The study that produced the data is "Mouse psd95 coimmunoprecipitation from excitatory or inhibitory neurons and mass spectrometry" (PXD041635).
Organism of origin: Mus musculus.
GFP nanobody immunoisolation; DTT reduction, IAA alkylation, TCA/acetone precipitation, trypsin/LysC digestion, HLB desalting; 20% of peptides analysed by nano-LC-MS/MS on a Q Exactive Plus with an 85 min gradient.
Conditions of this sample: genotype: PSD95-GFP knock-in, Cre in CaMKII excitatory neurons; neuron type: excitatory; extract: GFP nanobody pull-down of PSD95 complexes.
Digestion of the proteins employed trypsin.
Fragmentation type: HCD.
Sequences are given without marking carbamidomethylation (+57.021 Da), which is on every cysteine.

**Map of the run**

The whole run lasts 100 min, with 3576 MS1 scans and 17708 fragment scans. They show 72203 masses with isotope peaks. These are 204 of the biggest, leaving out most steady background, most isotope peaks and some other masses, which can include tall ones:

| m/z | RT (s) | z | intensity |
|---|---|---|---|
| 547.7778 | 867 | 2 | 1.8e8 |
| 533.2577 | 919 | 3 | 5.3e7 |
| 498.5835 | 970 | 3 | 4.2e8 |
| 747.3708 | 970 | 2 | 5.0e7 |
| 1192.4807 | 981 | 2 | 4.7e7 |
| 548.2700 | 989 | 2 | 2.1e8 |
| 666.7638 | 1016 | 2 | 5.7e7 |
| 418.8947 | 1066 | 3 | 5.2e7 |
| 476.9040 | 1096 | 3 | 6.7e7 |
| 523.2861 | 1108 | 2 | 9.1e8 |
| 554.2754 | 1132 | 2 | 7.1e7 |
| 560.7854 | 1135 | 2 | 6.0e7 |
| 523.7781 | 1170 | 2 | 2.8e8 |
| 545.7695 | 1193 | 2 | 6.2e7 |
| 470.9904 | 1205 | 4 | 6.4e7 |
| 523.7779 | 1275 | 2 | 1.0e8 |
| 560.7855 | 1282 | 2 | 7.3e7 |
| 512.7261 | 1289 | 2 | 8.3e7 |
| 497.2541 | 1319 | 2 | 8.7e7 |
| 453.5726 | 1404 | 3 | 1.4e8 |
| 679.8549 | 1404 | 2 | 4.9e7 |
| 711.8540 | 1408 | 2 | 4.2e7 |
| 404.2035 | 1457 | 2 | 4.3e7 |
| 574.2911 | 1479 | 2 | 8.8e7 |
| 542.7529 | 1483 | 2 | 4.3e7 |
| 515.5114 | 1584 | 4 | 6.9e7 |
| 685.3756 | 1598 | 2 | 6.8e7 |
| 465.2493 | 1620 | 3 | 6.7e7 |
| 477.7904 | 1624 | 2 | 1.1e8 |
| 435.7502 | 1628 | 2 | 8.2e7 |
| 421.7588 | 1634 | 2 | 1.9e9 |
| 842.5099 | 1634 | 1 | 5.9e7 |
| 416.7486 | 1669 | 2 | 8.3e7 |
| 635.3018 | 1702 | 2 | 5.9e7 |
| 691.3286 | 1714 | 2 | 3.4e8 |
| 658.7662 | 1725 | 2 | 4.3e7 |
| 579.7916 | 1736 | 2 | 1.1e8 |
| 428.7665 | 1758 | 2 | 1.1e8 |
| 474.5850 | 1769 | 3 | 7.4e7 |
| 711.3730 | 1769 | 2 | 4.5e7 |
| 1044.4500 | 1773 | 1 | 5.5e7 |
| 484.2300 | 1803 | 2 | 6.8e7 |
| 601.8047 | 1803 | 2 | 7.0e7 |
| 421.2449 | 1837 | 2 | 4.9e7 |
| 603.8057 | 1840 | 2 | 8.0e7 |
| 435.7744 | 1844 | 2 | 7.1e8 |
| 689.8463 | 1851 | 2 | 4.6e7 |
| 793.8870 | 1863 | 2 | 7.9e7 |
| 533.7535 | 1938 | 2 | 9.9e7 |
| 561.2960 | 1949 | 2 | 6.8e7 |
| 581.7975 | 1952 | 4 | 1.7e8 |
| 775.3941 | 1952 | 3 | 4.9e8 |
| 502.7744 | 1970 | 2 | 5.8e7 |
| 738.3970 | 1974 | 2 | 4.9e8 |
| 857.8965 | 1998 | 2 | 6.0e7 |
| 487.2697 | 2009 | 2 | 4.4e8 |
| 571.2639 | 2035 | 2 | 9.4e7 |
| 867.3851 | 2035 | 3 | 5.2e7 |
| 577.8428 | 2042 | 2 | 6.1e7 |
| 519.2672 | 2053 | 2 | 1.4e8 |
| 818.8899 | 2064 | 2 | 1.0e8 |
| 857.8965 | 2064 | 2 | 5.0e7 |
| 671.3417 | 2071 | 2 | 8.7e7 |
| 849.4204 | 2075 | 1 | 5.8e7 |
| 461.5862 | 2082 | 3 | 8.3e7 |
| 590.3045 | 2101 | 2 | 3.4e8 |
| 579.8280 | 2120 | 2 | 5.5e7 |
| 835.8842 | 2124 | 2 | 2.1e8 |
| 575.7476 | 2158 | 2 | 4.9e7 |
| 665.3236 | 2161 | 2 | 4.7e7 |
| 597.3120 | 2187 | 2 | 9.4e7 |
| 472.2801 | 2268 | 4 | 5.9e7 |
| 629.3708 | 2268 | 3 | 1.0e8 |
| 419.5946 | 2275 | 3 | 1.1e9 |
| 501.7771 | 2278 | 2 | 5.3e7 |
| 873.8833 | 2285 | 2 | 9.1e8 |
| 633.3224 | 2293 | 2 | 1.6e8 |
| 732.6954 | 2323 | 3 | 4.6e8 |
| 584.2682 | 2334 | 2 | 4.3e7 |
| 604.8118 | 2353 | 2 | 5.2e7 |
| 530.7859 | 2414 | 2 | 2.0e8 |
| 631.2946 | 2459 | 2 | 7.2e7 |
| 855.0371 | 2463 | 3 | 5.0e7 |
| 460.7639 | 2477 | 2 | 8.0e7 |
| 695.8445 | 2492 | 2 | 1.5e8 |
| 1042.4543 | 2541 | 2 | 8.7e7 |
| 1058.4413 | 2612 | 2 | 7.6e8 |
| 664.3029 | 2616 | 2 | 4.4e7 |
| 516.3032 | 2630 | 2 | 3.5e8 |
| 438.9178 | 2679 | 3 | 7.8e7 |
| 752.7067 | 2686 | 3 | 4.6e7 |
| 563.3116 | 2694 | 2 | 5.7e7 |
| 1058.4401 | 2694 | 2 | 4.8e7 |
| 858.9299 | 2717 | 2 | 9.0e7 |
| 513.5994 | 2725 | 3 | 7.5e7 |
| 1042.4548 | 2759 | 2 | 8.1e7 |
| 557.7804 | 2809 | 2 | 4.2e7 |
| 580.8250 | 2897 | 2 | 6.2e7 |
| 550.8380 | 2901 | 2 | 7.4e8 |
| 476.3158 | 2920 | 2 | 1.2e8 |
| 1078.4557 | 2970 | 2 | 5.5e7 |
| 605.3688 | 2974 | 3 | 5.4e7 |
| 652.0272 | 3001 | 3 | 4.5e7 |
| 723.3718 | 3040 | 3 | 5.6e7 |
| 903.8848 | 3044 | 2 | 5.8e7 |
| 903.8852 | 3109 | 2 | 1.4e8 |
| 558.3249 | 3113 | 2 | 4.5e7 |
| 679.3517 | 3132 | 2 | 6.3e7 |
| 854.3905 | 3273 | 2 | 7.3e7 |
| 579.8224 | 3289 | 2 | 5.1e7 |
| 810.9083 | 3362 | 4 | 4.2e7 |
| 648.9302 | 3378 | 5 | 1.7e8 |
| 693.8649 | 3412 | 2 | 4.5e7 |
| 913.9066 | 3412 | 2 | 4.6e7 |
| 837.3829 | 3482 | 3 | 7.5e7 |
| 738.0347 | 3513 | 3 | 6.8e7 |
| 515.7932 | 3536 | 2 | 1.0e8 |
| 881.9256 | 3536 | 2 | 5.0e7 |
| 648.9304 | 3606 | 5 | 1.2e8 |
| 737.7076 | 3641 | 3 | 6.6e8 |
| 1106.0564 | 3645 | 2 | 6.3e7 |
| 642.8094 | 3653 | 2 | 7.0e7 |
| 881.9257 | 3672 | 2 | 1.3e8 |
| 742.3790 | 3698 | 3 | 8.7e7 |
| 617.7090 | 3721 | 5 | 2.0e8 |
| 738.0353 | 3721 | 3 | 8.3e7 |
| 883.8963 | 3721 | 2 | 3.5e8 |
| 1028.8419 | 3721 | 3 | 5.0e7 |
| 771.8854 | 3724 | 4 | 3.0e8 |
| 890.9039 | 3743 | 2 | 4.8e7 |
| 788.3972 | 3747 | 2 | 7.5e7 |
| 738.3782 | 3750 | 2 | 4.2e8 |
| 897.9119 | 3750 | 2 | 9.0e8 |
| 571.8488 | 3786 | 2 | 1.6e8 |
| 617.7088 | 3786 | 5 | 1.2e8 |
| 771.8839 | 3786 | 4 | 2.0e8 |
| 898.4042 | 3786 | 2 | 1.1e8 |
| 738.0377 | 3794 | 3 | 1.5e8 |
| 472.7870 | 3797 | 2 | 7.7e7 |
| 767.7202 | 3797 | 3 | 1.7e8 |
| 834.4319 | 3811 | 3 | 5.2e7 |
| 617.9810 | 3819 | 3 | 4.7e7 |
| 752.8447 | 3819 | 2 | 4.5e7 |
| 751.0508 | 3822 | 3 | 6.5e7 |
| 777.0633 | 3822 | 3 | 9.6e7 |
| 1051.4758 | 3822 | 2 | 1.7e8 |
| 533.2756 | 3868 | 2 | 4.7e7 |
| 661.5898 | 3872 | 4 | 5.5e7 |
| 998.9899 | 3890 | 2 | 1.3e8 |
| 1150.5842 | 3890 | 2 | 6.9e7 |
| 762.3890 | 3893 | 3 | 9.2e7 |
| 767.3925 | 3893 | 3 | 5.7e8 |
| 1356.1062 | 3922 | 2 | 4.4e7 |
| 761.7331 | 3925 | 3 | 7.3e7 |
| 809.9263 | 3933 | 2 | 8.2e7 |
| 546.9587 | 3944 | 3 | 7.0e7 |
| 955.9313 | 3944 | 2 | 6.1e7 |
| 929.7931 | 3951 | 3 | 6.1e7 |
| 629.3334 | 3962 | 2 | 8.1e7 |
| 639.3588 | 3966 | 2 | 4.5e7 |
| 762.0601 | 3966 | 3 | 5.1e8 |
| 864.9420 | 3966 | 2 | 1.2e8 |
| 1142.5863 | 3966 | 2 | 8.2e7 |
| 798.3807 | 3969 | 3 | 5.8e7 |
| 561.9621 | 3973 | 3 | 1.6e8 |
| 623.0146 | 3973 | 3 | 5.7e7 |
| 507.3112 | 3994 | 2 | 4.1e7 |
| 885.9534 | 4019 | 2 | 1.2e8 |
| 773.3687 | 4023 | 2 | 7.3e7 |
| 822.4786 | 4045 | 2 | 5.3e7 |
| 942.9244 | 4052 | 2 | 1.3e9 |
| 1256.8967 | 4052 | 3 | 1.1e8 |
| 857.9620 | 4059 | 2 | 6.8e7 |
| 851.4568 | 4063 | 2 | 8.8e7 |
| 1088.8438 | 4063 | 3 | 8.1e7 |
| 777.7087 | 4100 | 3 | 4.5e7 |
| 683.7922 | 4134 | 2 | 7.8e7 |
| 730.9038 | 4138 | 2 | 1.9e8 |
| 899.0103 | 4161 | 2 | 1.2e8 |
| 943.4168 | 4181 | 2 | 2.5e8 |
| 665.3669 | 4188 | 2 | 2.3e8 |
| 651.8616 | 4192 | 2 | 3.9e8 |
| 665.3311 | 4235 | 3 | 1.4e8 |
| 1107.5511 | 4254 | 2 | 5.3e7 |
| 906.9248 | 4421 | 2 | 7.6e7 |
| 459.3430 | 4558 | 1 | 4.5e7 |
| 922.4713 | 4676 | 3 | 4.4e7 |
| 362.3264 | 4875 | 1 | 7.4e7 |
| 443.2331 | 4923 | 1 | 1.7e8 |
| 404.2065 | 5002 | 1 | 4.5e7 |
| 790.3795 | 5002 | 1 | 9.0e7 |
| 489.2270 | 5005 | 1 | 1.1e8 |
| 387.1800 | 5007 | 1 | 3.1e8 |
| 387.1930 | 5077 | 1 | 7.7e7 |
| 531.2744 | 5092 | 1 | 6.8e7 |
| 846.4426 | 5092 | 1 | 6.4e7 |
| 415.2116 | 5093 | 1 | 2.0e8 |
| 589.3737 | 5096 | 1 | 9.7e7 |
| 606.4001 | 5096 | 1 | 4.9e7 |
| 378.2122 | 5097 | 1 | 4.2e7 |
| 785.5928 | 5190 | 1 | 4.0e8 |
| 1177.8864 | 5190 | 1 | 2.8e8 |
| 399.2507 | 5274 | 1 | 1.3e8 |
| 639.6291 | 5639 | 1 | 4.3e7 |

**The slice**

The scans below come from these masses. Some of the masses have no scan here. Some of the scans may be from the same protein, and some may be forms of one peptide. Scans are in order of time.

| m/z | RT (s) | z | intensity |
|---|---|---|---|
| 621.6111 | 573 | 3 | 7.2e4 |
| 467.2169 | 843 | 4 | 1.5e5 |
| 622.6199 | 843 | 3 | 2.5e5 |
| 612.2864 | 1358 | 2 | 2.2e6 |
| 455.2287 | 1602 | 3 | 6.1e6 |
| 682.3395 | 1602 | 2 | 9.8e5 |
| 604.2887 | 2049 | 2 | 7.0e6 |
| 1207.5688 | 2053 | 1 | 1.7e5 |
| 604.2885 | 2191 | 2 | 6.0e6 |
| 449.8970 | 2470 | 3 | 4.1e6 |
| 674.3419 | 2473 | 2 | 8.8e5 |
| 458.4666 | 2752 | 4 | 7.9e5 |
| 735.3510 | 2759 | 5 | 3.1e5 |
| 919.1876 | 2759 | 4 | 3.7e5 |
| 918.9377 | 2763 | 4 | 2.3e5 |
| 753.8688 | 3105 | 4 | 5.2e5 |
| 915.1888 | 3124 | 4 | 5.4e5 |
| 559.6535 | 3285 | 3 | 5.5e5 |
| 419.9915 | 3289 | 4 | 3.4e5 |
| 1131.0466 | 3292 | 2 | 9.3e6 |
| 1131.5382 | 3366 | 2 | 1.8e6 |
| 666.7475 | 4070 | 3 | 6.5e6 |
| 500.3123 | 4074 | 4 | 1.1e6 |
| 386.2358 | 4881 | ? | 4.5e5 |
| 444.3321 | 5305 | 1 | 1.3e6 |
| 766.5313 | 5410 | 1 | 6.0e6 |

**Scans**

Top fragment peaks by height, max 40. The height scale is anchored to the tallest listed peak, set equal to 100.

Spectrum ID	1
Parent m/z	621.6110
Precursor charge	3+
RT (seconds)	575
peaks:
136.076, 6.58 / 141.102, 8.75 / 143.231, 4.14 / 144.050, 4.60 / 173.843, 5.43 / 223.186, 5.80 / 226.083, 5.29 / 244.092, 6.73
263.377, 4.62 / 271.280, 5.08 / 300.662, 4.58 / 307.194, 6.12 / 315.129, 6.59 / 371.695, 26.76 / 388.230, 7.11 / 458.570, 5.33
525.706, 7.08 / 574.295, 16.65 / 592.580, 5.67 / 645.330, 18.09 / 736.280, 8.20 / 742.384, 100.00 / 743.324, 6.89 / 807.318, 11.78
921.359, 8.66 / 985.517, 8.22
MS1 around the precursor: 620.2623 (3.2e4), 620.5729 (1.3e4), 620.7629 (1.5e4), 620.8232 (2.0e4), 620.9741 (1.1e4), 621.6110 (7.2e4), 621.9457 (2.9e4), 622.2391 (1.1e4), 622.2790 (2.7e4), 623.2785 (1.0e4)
Assigned peaks:
m/z 226.08: int. NE-H2O
m/z 244.09: int. NE
m/z 315.13: int. EAN
m/z 371.70: y(8)²⁺
m/z 388.23: y(4)
m/z 525.71: b(9)²⁺
m/z 574.30: y(6)
m/z 645.33: y(7)
m/z 736.28: b(6)
m/z 742.38: y(8)
m/z 743.32: b(7)-CH4SO
m/z 807.32: b(7)
m/z 921.36: b(8)
Sequence: KM[Oxidation]DESEANEAPAGEAAAR
Match confidence: probable
Protein: Oxidation resistance protein 1 (Oxr1, Q4KMM3)

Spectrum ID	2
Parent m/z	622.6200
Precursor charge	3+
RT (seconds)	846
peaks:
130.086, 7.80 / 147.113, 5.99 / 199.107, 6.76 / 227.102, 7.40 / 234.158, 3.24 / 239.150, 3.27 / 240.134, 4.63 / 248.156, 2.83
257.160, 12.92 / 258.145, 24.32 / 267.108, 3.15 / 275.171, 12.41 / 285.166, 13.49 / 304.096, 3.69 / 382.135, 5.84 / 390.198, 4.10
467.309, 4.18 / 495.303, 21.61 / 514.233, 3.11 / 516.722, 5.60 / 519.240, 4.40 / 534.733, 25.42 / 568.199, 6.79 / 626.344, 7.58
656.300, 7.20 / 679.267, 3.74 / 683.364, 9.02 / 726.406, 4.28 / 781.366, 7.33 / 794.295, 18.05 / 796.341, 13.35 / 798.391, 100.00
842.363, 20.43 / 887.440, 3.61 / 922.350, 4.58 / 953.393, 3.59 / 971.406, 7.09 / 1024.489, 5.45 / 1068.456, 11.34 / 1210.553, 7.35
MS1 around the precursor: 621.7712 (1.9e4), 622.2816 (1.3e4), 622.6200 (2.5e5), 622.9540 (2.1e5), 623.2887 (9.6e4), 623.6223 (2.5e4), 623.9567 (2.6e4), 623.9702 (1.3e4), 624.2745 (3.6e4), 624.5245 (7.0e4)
Assigned peaks:
m/z 130.09: y(1)-NH3
m/z 147.11: y(1)
m/z 199.11: int. PE-CO
m/z 227.10: int. PE
m/z 239.15: b(4)-H2O²⁺
m/z 248.16: b(4)²⁺
m/z 257.16: y(2)-H2O
m/z 258.15: y(2)-NH3
m/z 267.11: int. EH
m/z 275.17: y(2)
m/z 285.17: b(2)
m/z 304.10: int. MGD
m/z 382.14: int. HED
m/z 390.20: y(3)
m/z 467.31: a(4)
m/z 495.30: b(4)
m/z 514.23: int. PLMGD
m/z 519.24: y(4)
m/z 534.73: y(9)²⁺
m/z 626.34: b(5)
m/z 656.30: y(5)
m/z 679.27: int. PEGEHE
m/z 683.36: b(6)
m/z 781.37: b(7)-NH3
m/z 796.34: b(14)²⁺
m/z 798.39: b(7)
m/z 842.36: y(7)
m/z 953.39: y(8)-H2O
m/z 971.41: y(8)
m/z 1024.49: b(9)
m/z 1068.46: y(9)
m/z 1210.55: b(11)
Sequence: RQPLMGDPEGEHEDQK
Match confidence: secure
Protein: Leucine-rich repeat and transmembrane domain-containing protein 2 (Lrtm2, Q8BGX3)

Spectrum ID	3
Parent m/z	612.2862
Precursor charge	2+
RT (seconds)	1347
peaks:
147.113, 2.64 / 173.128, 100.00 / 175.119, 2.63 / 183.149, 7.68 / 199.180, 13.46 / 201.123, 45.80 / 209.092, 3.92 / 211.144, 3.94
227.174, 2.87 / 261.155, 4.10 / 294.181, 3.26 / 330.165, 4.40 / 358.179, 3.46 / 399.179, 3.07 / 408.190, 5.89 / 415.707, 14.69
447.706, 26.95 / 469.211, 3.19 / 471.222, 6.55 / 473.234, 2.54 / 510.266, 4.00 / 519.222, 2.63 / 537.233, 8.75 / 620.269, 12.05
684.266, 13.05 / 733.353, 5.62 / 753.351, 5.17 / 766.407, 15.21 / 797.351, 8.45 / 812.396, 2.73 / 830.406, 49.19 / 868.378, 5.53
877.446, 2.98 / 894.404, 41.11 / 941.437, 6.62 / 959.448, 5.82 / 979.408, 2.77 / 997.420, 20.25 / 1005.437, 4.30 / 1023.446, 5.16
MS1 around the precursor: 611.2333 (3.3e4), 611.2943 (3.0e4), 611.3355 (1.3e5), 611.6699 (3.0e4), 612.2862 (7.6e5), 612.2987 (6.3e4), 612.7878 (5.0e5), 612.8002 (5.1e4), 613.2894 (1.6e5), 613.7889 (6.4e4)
Assigned peaks:
m/z 147.11: y(1)
m/z 173.13: a(2)
m/z 183.15: int. PL-CO
m/z 201.12: b(2)
m/z 211.14: int. PL
m/z 261.16: y(2)
m/z 330.17: b(3)
m/z 358.18: int. PLM[Oxidation]
m/z 399.18: y(6)²⁺
m/z 408.19: y(3)
m/z 415.71: y(7)-CH4SO²⁺
m/z 447.71: y(7)²⁺
m/z 473.23: y(4)-CH4SO
m/z 519.22: y(4)-H2O
m/z 537.23: y(4)
m/z 620.27: y(5)-CH4SO
m/z 684.27: y(5)
m/z 733.35: y(6)-CH4SO
m/z 797.35: y(6)
m/z 830.41: y(7)-CH4SO
m/z 894.40: y(7)
m/z 959.45: y(8)-CH4SO
m/z 1005.44: y(8)-H2O
m/z 1023.45: y(8)
Sequence: SLEPLM[Oxidation]EM[Oxidation]NK
Match confidence: secure
Protein: Disks large homolog 2 (Dlg2, Q91XM9)

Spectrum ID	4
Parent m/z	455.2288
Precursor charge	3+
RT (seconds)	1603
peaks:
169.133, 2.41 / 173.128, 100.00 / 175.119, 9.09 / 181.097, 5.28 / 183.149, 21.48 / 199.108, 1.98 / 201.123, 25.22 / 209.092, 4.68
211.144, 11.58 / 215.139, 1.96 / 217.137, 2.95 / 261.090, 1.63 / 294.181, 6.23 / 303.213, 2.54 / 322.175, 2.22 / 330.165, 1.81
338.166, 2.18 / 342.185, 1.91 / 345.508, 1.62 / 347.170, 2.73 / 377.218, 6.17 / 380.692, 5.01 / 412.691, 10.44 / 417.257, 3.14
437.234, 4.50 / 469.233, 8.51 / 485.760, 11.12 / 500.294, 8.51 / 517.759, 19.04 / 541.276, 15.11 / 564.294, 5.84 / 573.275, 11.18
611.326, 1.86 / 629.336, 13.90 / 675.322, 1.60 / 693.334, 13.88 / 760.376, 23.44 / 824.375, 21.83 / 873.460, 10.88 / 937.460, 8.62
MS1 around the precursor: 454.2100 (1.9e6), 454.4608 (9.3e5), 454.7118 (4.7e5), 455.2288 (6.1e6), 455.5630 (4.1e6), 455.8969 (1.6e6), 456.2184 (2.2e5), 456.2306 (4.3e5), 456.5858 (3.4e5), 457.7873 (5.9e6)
Against scan 3, the neutral mass is about 140.11 Da heavier. Recurring here: that scan's b(2) and b(3). Shifted by that mass, divided by the ion's charge: that scan's y(5) to 824.38 (y(6) here), y(6) to 937.46 (y(7) here), y(6)²⁺ to 469.23 (y(7)²⁺ here), y(7)²⁺ to 517.76 (y(8)²⁺ here).
Assigned peaks:
m/z 173.13: a(2)
m/z 175.12: y(1)
m/z 183.15: int. PL-CO
m/z 201.12: b(2)
m/z 211.14: int. PL
m/z 261.09: int. ME
m/z 303.21: y(2)
m/z 330.17: b(3)
m/z 338.17: y(5)-H2O²⁺
m/z 342.19: int. PLM
m/z 345.51: y(8)³⁺
m/z 347.17: y(5)²⁺
m/z 380.69: y(6)-CH4SO²⁺
m/z 412.69: y(6)²⁺
m/z 417.26: y(3)
m/z 437.23: y(7)-CH4SO²⁺
m/z 469.23: y(7)²⁺
m/z 485.76: y(8)-CH4SO²⁺
m/z 500.29: y(4)-CH4SO
m/z 517.76: y(8)²⁺
m/z 564.29: y(4)
m/z 573.28: y(9)-H2O²⁺
m/z 629.34: y(5)-CH4SO
m/z 675.32: y(5)-H2O
m/z 693.33: y(5)
m/z 760.38: y(6)-CH4SO
m/z 824.38: y(6)
m/z 873.46: y(7)-CH4SO
m/z 937.46: y(7)
Sequence: SLEPLMEM[Oxidation]NKR
Match confidence: secure
Protein: Disks large homolog 2 (Dlg2, Q91XM9)

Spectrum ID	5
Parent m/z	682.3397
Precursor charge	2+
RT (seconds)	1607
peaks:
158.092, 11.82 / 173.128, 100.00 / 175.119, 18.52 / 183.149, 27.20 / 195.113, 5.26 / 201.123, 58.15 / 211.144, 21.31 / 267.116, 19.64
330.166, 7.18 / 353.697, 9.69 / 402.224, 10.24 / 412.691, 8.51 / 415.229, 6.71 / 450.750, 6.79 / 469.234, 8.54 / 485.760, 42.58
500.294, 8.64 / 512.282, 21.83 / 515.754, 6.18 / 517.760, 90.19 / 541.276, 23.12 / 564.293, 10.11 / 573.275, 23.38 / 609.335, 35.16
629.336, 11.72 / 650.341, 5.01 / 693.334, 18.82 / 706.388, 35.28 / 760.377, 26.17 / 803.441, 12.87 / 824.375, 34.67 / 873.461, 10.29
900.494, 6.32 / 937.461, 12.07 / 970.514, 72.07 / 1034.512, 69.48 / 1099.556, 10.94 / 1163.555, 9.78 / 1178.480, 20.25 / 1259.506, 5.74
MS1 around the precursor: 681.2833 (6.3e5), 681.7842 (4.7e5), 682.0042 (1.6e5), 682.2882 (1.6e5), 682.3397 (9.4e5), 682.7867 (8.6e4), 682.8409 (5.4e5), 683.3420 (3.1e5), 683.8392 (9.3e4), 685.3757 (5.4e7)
The same neutral mass as scan 4, in a different charge state and at about the same time. Recurring here: that scan's y(1), y(4), y(5), y(6), y(6)²⁺, y(7), y(7)²⁺ and y(8)²⁺.
Assigned peaks:
m/z 158.09: y(1)-NH3
m/z 173.13: a(2)
m/z 175.12: y(1)
m/z 183.15: int. PL-CO
m/z 201.12: b(2)
m/z 211.14: int. PL
m/z 330.17: b(3)
m/z 412.69: y(6)²⁺
m/z 469.23: y(7)²⁺
m/z 485.76: y(8)-CH4SO²⁺
m/z 500.29: y(4)-CH4SO
m/z 517.76: y(8)²⁺
m/z 564.29: y(4)
m/z 573.28: y(9)-H2O²⁺
m/z 629.34: y(5)-CH4SO
m/z 650.34: p-CH4SO²⁺
m/z 693.33: y(5)
m/z 760.38: y(6)-CH4SO
m/z 824.38: y(6)
m/z 873.46: y(7)-CH4SO
m/z 937.46: y(7)
m/z 970.51: y(8)-CH4SO
m/z 1034.51: y(8)
m/z 1099.56: y(9)-CH4SO
m/z 1163.56: y(9)
Sequence: SLEPLMEM[Oxidation]NKR
Match confidence: secure
Protein: Disks large homolog 2 (Dlg2, Q91XM9)

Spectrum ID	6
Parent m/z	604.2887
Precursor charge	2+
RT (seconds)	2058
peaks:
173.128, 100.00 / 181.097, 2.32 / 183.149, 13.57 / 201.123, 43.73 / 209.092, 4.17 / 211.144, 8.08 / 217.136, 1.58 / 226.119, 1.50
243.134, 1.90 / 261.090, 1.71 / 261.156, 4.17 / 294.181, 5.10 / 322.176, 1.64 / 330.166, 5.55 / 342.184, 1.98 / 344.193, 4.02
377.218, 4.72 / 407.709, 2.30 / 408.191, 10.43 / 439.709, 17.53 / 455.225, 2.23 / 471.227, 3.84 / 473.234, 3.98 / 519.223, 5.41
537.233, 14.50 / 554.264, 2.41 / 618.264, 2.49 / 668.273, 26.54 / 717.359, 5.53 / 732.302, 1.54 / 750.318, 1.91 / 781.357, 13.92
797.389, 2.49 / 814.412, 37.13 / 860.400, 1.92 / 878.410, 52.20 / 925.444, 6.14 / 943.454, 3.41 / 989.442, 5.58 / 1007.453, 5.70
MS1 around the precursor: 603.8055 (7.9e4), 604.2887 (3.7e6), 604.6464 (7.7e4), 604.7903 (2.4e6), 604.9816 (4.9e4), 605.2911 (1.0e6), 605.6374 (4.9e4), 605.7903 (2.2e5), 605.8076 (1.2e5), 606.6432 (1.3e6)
Relative to scan 3, the neutral mass is about 16.00 Da lighter. The peaks in common include scan 3's b(2), b(3), y(2), y(3) and y(4). Shifted by that mass, divided by the ion's charge: that scan's y(5) to 668.27, y(6) to 781.36, y(7) to 878.41, y(7)²⁺ to 439.71, y(8) to 1007.45.
Assigned peaks:
m/z 173.13: a(2)
m/z 183.15: int. PL-CO
m/z 201.12: b(2)
m/z 211.14: int. PL
m/z 243.13: int. LE
m/z 261.09: int. ME
m/z 261.16: y(2)
m/z 330.17: b(3)
m/z 342.18: int. PLM
m/z 344.19: y(3)-CH4SO
m/z 407.71: y(7)-CH4SO²⁺
m/z 408.19: y(3)
m/z 439.71: y(7)²⁺
m/z 471.23: int. EPLM
m/z 473.23: y(4)-CH4SO
m/z 519.22: y(4)-H2O
m/z 537.23: y(4)
m/z 618.26: int. PLMEM[Oxidation]
m/z 668.27: y(5)
m/z 717.36: y(6)-CH4SO
m/z 732.30: int. PLMEM[Oxidation]N
m/z 781.36: y(6)
m/z 814.41: y(7)-CH4SO
m/z 860.40: y(7)-H2O
m/z 878.41: y(7)
m/z 943.45: y(8)-CH4SO
m/z 989.44: y(8)-H2O
m/z 1007.45: y(8)
Sequence: SLEPLMEM[Oxidation]NK
Match confidence: secure
Protein: Disks large homolog 2 (Dlg2, Q91XM9)

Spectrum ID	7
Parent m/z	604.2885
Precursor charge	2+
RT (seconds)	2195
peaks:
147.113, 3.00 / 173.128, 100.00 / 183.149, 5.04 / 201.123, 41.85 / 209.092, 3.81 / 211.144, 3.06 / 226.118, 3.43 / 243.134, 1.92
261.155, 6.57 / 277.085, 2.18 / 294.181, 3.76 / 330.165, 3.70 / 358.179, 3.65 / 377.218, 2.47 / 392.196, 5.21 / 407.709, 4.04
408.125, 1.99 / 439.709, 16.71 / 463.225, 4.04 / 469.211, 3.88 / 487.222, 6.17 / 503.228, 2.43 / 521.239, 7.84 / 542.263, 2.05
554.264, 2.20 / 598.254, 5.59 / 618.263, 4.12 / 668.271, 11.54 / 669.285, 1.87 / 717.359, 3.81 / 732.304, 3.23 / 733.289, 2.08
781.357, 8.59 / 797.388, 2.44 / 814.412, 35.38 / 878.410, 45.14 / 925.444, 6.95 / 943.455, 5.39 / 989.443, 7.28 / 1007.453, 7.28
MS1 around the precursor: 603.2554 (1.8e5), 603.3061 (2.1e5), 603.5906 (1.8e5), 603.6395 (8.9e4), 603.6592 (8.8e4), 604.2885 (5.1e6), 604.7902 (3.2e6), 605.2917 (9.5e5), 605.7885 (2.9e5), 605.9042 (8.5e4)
Same precursor as scan 6, but 2 min later. A modification may sit on another residue here, which would move the fragments between the two sites. The peaks in common include scan 6's b(2), b(3), y(2), y(5), y(6), y(7), y(7)²⁺ and y(8).
Assigned peaks:
m/z 147.11: y(1)
m/z 173.13: a(2)
m/z 183.15: int. PL-CO
m/z 201.12: b(2)
m/z 211.14: int. PL
m/z 243.13: int. LE
m/z 261.16: y(2)
m/z 277.09: int. M[Oxidation]E
m/z 330.17: b(3)
m/z 358.18: int. PLM[Oxidation]
m/z 392.20: y(3)
m/z 407.71: y(7)-CH4SO²⁺
m/z 408.13: int. M[Oxidation]EM
m/z 439.71: y(7)²⁺
m/z 487.22: int. EPLM[Oxidation]
m/z 503.23: y(4)-H2O
m/z 521.24: y(4)
m/z 618.26: int. PLM[Oxidation]EM
m/z 668.27: y(5)
m/z 717.36: y(6)-CH4SO
m/z 732.30: int. PLM[Oxidation]EMN
m/z 781.36: y(6)
m/z 814.41: y(7)-CH4SO
m/z 878.41: y(7)
m/z 943.46: y(8)-CH4SO
m/z 989.44: y(8)-H2O
m/z 1007.45: y(8)
Sequence: SLEPLM[Oxidation]EMNK
Match confidence: secure
Protein: Disks large homolog 2 (Dlg2, Q91XM9)

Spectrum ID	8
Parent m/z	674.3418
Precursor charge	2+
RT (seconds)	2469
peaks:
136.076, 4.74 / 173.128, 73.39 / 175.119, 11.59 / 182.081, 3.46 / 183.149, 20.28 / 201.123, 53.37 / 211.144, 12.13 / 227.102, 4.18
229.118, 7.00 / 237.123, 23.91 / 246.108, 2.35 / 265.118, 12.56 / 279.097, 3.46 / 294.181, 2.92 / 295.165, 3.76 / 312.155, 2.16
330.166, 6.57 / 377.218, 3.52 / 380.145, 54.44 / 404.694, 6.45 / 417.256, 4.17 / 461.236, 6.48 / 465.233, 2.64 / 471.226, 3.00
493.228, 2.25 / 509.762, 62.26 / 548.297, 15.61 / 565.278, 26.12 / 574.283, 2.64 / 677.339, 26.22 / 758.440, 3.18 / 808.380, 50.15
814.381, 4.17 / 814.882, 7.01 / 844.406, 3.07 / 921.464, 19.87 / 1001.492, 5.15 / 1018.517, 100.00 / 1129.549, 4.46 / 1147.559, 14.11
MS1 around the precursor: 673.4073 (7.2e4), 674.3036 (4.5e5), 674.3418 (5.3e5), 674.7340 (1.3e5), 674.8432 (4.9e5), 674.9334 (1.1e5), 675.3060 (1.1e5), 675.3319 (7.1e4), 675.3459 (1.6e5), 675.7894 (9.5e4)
Against scan 4, the neutral mass is about 16.00 Da lighter. The peaks in common include scan 4's b(2), b(3), y(1) and y(3). Moved by the same mass, divided by the ion's charge: scan 4's y(4) to 548.30, y(5) to 677.34, y(6) to 808.38, y(6)²⁺ to 404.69, y(7) to 921.46.
Assigned peaks:
m/z 173.13: a(2)
m/z 175.12: y(1)
m/z 183.15: int. PL-CO
m/z 201.12: b(2)
m/z 211.14: int. PL
m/z 227.10: int. EP
m/z 312.16: b(3)-H2O
m/z 330.17: b(3)
m/z 404.69: y(6)²⁺
m/z 417.26: y(3)
m/z 461.24: y(7)²⁺
m/z 471.23: int. EPLM
m/z 509.76: y(8)²⁺
m/z 548.30: y(4)
m/z 565.28: y(9)-H2O²⁺
m/z 574.28: y(9)²⁺
m/z 677.34: y(5)
m/z 808.38: y(6)
m/z 921.46: y(7)
m/z 1001.49: y(8)-NH3
m/z 1018.52: y(8)
m/z 1129.55: y(9)-H2O
m/z 1147.56: y(9)
Sequence: SLEPLMEMNKR
Match confidence: secure
Protein: Disks large homolog 2 (Dlg2, Q91XM9)

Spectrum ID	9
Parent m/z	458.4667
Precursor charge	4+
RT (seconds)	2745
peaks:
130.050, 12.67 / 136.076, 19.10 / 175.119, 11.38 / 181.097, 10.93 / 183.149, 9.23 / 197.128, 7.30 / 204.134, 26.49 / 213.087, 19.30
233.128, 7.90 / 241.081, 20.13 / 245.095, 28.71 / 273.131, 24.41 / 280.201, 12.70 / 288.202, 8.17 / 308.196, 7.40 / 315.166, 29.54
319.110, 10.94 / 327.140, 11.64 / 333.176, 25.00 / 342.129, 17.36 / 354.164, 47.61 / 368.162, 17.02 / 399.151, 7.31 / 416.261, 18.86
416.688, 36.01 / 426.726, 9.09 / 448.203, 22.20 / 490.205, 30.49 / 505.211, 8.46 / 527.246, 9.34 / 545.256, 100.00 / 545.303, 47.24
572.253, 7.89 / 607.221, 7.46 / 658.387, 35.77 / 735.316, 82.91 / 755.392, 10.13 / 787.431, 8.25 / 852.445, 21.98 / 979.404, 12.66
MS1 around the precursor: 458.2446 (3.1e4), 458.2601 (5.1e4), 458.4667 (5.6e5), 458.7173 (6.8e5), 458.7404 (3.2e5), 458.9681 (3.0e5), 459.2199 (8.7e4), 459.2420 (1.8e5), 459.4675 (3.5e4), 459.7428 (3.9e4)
Assigned peaks: none made
Sequence: no reliable match

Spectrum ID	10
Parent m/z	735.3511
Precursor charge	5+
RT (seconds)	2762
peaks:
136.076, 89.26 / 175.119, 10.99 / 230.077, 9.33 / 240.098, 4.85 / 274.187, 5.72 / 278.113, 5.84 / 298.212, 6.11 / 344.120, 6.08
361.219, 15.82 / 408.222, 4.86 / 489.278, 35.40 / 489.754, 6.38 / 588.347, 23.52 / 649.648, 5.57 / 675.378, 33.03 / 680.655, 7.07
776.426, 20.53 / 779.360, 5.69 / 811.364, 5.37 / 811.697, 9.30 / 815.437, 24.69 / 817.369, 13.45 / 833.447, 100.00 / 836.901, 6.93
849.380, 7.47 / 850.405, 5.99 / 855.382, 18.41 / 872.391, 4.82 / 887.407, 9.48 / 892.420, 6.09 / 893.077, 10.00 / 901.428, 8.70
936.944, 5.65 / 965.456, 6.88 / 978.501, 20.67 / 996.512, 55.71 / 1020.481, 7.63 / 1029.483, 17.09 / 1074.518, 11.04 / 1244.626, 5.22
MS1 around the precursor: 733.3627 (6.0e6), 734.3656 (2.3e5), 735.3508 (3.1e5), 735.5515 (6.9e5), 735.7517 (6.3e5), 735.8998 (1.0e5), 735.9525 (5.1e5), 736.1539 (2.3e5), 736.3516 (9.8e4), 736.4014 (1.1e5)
Assigned peaks:
m/z 136.08: immonium Y
m/z 175.12: y(1)
m/z 230.08: int. ND
m/z 240.10: b(2)-H2O
m/z 274.19: y(2)
m/z 278.11: int. YN
m/z 344.12: int. NDN
m/z 361.22: y(3)
m/z 408.22: y(8)-H2O²⁺
m/z 489.28: y(4)
m/z 489.75: y(9)-H2O²⁺
m/z 588.35: y(5)
m/z 675.38: y(6)
m/z 776.43: y(7)
m/z 815.44: y(8)-H2O
m/z 817.37: b(20)³⁺
m/z 833.45: y(8)
m/z 836.90: b(13)²⁺
m/z 855.38: b(21)³⁺
m/z 892.42: b(14)-H2O²⁺
m/z 893.08: b(22)³⁺
m/z 901.43: b(14)²⁺
m/z 936.94: b(15)²⁺
m/z 965.46: b(16)²⁺
m/z 978.50: y(9)-H2O
m/z 996.51: y(9)
m/z 1020.48: b(17)-H2O²⁺
m/z 1029.48: b(17)²⁺
Sequence: EQM[Oxidation]EKDIQEHKFIEAGQYNDNLYGTSVQSVR
Match confidence: secure
Protein: Disks large homolog 2 (Dlg2, Q91XM9)

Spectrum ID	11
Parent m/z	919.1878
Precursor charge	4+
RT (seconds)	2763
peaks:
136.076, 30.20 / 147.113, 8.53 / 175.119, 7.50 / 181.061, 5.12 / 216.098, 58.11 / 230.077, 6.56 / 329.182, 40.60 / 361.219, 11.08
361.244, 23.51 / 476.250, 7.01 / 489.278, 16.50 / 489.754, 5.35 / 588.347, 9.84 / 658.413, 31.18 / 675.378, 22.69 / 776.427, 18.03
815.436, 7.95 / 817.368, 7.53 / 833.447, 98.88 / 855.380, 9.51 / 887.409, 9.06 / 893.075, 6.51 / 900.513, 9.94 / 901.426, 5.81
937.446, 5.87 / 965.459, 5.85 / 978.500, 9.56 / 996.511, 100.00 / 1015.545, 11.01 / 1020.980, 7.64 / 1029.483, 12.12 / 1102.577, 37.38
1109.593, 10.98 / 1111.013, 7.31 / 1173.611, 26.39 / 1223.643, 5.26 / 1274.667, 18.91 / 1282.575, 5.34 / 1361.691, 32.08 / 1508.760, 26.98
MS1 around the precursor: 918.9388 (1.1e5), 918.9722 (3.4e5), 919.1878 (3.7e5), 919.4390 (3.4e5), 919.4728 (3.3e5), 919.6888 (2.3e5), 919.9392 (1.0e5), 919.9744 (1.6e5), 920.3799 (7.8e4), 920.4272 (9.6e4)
Assigned peaks:
m/z 136.08: immonium Y
m/z 175.12: y(1)
m/z 216.10: int. QS
m/z 230.08: int. ND
m/z 361.22: y(3)
m/z 489.28: y(4)
m/z 489.75: y(9)-H2O²⁺
m/z 588.35: y(5)
m/z 675.38: y(6)
m/z 776.43: y(7)
m/z 815.44: y(8)-H2O
m/z 817.37: b(20)³⁺
m/z 833.45: y(8)
m/z 855.38: b(21)³⁺
m/z 893.08: b(22)³⁺
m/z 901.43: b(14)²⁺
m/z 965.46: b(16)²⁺
m/z 978.50: y(9)-H2O
m/z 996.51: y(9)
m/z 1029.48: b(17)²⁺
m/z 1109.59: y(10)
m/z 1111.01: b(18)²⁺
m/z 1223.64: y(11)
m/z 1282.58: b(21)²⁺
Sequence: EQM[Oxidation]EKDIQEHKFIEAGQYNDNLYGTSVQSVR at M+1
Match confidence: probable
Protein: Disks large homolog 2 (Dlg2, Q91XM9)

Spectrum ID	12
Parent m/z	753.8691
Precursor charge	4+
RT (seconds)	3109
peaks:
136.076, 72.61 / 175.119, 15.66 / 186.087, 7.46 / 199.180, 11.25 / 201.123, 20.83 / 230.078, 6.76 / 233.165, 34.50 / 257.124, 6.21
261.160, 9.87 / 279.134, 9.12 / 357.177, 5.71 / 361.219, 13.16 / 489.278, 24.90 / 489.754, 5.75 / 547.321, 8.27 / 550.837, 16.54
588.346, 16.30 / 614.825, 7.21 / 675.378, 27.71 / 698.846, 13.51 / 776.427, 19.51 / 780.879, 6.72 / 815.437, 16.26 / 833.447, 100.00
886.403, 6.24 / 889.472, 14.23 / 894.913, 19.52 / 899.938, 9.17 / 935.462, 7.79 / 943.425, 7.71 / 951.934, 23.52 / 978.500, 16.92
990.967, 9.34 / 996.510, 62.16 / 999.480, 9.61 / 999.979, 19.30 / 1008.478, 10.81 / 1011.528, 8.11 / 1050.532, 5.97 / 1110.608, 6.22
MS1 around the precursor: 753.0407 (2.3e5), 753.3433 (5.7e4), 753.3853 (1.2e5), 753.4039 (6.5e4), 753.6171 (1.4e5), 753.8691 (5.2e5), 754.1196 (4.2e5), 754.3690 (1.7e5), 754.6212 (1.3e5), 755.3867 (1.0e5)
Assigned peaks:
m/z 136.08: immonium Y
m/z 175.12: y(1)
m/z 186.09: int. GQ
m/z 201.12: a(2)
m/z 230.08: int. ND
m/z 233.17: int. FI-CO
m/z 257.12: int. AGQ
m/z 261.16: int. FI
m/z 357.18: b(3)
m/z 361.22: y(3)
m/z 489.28: y(4)
m/z 489.75: y(9)-H2O²⁺
m/z 588.35: y(5)
m/z 675.38: y(6)
m/z 698.85: b(12)²⁺
m/z 776.43: y(7)
m/z 815.44: y(8)-H2O
m/z 833.45: y(8)
m/z 886.40: b(15)-NH3²⁺
m/z 894.91: b(15)²⁺
m/z 943.43: b(16)-NH3²⁺
m/z 951.93: b(16)²⁺
m/z 978.50: y(9)-H2O
m/z 996.51: y(9)
m/z 1008.48: b(17)²⁺
m/z 1011.53: b(8)
Sequence: DIQEHKFIEAGQYNDNLYGTSVQSVR at M+1
Match confidence: secure
Protein: Disks large homolog 2 (Dlg2, Q91XM9)

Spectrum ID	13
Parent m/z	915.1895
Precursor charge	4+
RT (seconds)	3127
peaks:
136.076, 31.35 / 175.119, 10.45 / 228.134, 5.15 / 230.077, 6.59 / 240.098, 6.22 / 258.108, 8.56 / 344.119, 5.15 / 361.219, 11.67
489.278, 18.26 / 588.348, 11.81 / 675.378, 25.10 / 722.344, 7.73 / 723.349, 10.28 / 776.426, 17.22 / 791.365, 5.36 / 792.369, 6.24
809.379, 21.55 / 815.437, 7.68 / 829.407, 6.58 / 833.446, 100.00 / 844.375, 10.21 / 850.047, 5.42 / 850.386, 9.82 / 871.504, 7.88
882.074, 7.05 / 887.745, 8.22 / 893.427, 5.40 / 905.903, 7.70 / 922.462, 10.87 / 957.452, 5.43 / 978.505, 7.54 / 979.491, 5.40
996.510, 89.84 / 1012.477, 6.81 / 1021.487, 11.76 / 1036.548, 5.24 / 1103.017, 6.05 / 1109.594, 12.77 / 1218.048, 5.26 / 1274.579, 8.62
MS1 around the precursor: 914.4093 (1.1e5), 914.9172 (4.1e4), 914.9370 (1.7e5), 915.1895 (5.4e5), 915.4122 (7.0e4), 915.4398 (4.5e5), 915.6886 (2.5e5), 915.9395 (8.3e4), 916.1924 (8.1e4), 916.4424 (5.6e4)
Assigned peaks:
m/z 136.08: immonium Y
m/z 175.12: y(1)
m/z 228.13: int. NL
m/z 230.08: int. ND
m/z 240.10: b(2)-H2O
m/z 258.11: b(2)
m/z 344.12: int. NDN
m/z 361.22: y(3)
m/z 489.28: y(4)
m/z 588.35: y(5)
m/z 675.38: y(6)
m/z 776.43: y(7)
m/z 815.44: y(8)-H2O
m/z 833.45: y(8)
m/z 850.05: b(21)³⁺
m/z 850.39: b(21)³⁺+i
m/z 887.75: b(22)³⁺
m/z 893.43: b(14)²⁺
m/z 957.45: b(16)²⁺
m/z 978.51: y(9)-H2O
m/z 979.49: y(9)-NH3
m/z 996.51: y(9)
m/z 1012.48: b(17)-H2O²⁺
m/z 1021.49: b(17)²⁺
m/z 1103.02: b(18)²⁺
m/z 1109.59: y(10)
m/z 1274.58: b(21)²⁺
Sequence: EQMEKDIQEHKFIEAGQYNDNLYGTSVQSVR at M+1
Match confidence: probable
Protein: Disks large homolog 2 (Dlg2, Q91XM9)

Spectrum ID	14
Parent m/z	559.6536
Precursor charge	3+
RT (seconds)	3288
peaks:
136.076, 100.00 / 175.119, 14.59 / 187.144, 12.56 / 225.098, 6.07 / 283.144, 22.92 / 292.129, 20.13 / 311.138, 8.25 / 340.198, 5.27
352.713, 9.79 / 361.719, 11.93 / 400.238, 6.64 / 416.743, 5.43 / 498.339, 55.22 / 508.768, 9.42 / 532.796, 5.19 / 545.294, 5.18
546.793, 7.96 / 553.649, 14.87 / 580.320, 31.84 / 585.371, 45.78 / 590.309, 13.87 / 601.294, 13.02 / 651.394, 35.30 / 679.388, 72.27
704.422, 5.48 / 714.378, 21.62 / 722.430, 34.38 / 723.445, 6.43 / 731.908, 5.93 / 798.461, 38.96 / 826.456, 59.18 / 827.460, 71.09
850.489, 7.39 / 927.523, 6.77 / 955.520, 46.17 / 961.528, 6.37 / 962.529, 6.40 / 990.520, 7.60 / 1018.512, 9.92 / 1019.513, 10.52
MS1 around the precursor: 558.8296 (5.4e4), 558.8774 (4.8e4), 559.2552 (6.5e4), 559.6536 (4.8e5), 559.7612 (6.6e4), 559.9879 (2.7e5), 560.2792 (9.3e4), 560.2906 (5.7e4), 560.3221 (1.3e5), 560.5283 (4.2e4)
Assigned peaks:
m/z 175.12: y(1)
m/z 187.14: a(2)
m/z 225.10: int. HS
m/z 352.71: y(6)-H2O²⁺
m/z 361.72: y(6)²⁺
m/z 416.74: y(7)-H2O²⁺
m/z 498.34: y(4)
m/z 546.79: b(9)²⁺
m/z 553.65: p-H2O³⁺
m/z 585.37: y(5)
m/z 590.31: b(10)²⁺
m/z 601.29: b(5)
m/z 704.42: y(6)-H2O
m/z 714.38: b(6)
m/z 722.43: y(6)
m/z 731.91: y(12)²⁺
m/z 827.46: b(7)
m/z 850.49: y(7)
m/z 927.52: a(8)
m/z 955.52: b(8)
Sequence: TLDRDLLQHSPLLR
Match confidence: secure
Protein: Leucine-rich repeat and transmembrane domain-containing protein 2 (Lrtm2, Q8BGX3)

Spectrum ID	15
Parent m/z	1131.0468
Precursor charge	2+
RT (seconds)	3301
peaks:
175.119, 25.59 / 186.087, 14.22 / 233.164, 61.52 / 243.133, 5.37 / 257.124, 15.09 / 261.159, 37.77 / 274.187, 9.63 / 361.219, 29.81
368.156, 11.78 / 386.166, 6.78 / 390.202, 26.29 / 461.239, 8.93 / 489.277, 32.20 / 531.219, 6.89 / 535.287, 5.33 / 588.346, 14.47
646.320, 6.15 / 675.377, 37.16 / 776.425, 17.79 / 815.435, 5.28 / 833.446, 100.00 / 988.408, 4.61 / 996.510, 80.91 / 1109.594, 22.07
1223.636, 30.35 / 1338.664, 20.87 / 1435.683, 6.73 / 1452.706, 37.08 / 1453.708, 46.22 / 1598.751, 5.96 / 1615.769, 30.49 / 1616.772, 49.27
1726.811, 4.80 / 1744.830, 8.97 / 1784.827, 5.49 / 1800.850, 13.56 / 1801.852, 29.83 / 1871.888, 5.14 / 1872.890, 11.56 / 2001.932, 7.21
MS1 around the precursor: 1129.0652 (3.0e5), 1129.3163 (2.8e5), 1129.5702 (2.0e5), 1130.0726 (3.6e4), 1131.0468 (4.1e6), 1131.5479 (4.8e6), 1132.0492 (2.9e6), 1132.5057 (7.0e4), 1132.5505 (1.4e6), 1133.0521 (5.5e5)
Compared with scan 10, this peptide measures about 1411.64 Da lighter. The peaks in common include scan 10's y(2), y(3), y(4), y(5), y(6), y(7), y(8) and y(9).
Assigned peaks:
m/z 175.12: y(1)
m/z 186.09: int. GQ
m/z 233.16: a(2)
m/z 243.13: int. IE
m/z 257.12: int. AGQ
m/z 261.16: b(2)
m/z 274.19: y(2)
m/z 361.22: y(3)
m/z 386.17: int. EAGQ
m/z 390.20: b(3)
m/z 461.24: b(4)
m/z 489.28: y(4)
m/z 588.35: y(5)
m/z 646.32: b(6)
m/z 675.38: y(6)
m/z 776.43: y(7)
m/z 815.44: y(8)-H2O
m/z 833.45: y(8)
m/z 996.51: y(9)
m/z 1109.59: y(10)
m/z 1223.64: y(11)
m/z 1338.66: y(12)
m/z 1435.68: y(13)-NH3
m/z 1452.71: y(13)
m/z 1453.71: y(13)+i
m/z 1598.75: y(14)-NH3
m/z 1615.77: y(14)
m/z 1616.77: y(14)+i
m/z 1726.81: y(15)-NH3
m/z 1800.85: y(16)
m/z 1871.89: y(17)
Sequence: FIEAGQYNDNLYGTSVQSVR
Match confidence: secure
Protein: Disks large homolog 2 (Dlg2, Q91XM9)

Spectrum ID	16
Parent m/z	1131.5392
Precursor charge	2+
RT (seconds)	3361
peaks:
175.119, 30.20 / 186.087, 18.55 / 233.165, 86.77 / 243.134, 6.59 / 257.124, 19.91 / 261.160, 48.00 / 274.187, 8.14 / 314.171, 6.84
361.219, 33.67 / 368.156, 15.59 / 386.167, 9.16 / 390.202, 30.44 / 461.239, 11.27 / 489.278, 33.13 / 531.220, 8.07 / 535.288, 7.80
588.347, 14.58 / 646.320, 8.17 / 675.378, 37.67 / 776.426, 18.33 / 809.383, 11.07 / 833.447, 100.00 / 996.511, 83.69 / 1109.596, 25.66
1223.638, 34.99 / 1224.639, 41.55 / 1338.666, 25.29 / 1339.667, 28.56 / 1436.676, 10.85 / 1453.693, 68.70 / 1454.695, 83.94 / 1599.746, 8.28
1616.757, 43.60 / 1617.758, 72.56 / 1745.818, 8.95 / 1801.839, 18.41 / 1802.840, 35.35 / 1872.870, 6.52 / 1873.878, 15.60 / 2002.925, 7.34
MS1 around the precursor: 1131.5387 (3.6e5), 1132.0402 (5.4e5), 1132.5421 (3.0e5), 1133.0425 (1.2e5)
Compared with scan 15, this peptide measures about 0.98 Da heavier. Recurring here: scan 15's y(5), y(6), y(7), y(8), y(9), y(10), y(11) and y(12). Shifted by that mass: scan 15's y(13) to 1453.69, y(14) to 1616.76, y(16) to 1801.84, y(17) to 1872.87.
Assigned peaks:
m/z 175.12: y(1)
m/z 186.09: int. GQ
m/z 233.17: a(2)
m/z 243.13: int. IE
m/z 257.12: int. AGQ
m/z 261.16: b(2)
m/z 274.19: y(2)
m/z 314.17: int. IEA
m/z 361.22: y(3)
m/z 386.17: int. EAGQ
m/z 390.20: b(3)
m/z 461.24: b(4)
m/z 489.28: y(4)
m/z 588.35: y(5)
m/z 646.32: b(6)
m/z 675.38: y(6)
m/z 776.43: y(7)
m/z 809.38: b(7)
m/z 833.45: y(8)
m/z 996.51: y(9)
m/z 1109.60: y(10)
m/z 1223.64: y(11)
m/z 1224.64: y(11)+i
m/z 1338.67: y(12)
m/z 1339.67: y(12)+i
m/z 1436.68: y(13)-NH3
m/z 1453.69: y(13)
m/z 1454.70: y(13)+i
m/z 1616.76: y(14)
m/z 1617.76: y(14)+i
m/z 1801.84: y(16)
m/z 1802.84: y(16)+i
m/z 1872.87: y(17)
Sequence: FIEAGQYN[Deamidated]DNLYGTSVQSVR
Match confidence: probable
Next best: FIEAGQYNDN[Deamidated]LYGTSVQSVR [outside chance]
Same sequence; the site is what is uncertain.
Protein: Disks large homolog 2 (Dlg2, Q91XM9)

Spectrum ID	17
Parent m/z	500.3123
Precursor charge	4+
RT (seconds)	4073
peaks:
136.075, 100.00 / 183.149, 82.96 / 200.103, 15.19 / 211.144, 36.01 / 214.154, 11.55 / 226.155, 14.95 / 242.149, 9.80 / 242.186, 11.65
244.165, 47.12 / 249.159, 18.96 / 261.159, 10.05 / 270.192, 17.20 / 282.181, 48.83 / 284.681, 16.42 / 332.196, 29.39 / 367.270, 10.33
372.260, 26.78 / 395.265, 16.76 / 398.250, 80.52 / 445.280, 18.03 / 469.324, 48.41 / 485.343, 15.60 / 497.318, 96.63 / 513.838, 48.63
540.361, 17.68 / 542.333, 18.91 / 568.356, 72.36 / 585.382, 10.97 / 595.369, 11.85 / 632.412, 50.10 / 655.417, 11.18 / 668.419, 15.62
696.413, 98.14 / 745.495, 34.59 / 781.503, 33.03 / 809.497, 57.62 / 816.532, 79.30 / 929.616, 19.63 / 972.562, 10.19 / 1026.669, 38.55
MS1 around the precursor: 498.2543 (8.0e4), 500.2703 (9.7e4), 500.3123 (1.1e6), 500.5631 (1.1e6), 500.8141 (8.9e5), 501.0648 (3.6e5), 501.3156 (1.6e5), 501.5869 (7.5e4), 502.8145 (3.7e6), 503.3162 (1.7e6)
Assigned peaks:
m/z 136.08: immonium Y
m/z 183.15: int. PI-CO
m/z 200.10: int. AQ
m/z 211.14: int. PI
m/z 214.15: int. LQ-CO
m/z 226.16: y(2)-H2O
m/z 242.15: int. LQ
m/z 242.19: int. IK
m/z 244.17: y(2)
m/z 249.16: b(4)²⁺
m/z 261.16: int. IF
m/z 270.19: b(2)
m/z 282.18: int. PIA
m/z 284.68: b(5)²⁺
m/z 332.20: int. AIF
m/z 372.26: y(3)
m/z 395.27: int. PIAI
m/z 398.25: b(3)
m/z 445.28: int. IAIF
m/z 469.32: a(4)
m/z 485.34: y(4)
m/z 497.32: b(4)
m/z 513.84: y(9)²⁺
m/z 540.36: a(5)
m/z 542.33: int. PIAIF
m/z 568.36: b(5)
m/z 595.37: y(10)²⁺
m/z 632.41: y(5)
m/z 655.42: int. PIAIFI
m/z 668.42: a(6)
m/z 696.41: b(6)
m/z 745.50: y(6)
m/z 781.50: a(7)
m/z 809.50: b(7)
m/z 816.53: y(7)
m/z 929.62: y(8)
m/z 972.56: b(8)
m/z 1026.67: y(9)
Sequence: RLQVAQLYPIAIFIKPK
Match confidence: secure
Protein: Disks large homolog 2 (Dlg2, Q91XM9)

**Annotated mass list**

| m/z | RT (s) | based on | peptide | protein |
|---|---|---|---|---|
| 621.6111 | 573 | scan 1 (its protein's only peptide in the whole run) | KM[Oxidation]DESEANEAPAGEAAAR | Oxr1 (rests on one peptide) |
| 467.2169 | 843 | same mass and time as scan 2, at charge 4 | RQPLMGDPEGEHEDQK | Lrtm2 |
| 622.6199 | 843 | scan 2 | RQPLMGDPEGEHEDQK | Lrtm2 |
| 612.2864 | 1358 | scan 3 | SLEPLM[Oxidation]EM[Oxidation]NK | Dlg2 |
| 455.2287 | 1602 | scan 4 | SLEPLMEM[Oxidation]NKR | Dlg2 |
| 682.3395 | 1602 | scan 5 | SLEPLMEM[Oxidation]NKR | Dlg2 |
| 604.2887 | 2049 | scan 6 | SLEPLMEM[Oxidation]NK | Dlg2 |
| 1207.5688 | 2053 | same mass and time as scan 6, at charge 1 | SLEPLMEM[Oxidation]NK | Dlg2 |
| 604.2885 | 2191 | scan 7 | SLEPLM[Oxidation]EMNK | Dlg2 |
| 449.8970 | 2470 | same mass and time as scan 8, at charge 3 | SLEPLMEMNKR | Dlg2 |
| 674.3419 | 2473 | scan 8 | SLEPLMEMNKR | Dlg2 |
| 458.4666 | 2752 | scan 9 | unassigned | - |
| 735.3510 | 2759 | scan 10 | EQM[Oxidation]EKDIQEHKFIEAGQYNDNLYGTSVQSVR | Dlg2 |
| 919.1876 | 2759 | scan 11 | EQM[Oxidation]EKDIQEHKFIEAGQYNDNLYGTSVQSVR at M+1 | Dlg2 |
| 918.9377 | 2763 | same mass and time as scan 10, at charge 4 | EQM[Oxidation]EKDIQEHKFIEAGQYNDNLYGTSVQSVR | Dlg2 |
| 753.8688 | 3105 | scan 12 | DIQEHKFIEAGQYNDNLYGTSVQSVR at M+1 | Dlg2 |
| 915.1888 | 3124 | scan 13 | EQMEKDIQEHKFIEAGQYNDNLYGTSVQSVR at M+1 | Dlg2 |
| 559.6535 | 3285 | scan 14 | TLDRDLLQHSPLLR | Lrtm2 |
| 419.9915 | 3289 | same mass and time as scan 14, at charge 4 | TLDRDLLQHSPLLR | Lrtm2 |
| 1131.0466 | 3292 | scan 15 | FIEAGQYNDNLYGTSVQSVR | Dlg2 |
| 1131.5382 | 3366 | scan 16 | FIEAGQYN[Deamidated]DNLYGTSVQSVR (site uncertain) | Dlg2 |
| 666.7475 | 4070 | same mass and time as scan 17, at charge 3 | RLQVAQLYPIAIFIKPK | Dlg2 |
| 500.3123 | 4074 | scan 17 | RLQVAQLYPIAIFIKPK | Dlg2 |
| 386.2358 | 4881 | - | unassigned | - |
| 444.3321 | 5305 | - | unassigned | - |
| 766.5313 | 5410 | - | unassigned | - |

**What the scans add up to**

- Scans 2 and 14: 2 peptides of Leucine-rich repeat and transmembrane domain-containing protein 2 (Lrtm2, Q8BGX3). These scans cover residues 130-143 and 349-364 of its 370 residues.
- Scans 3, 4, 5, 6, 7, 8, 10, 11, 12, 13, 15, 16 and 17: 6 peptides of Disks large homolog 2 (Dlg2, Q91XM9). These scans cover residues 715-745 and 765-792 of its 852 residues.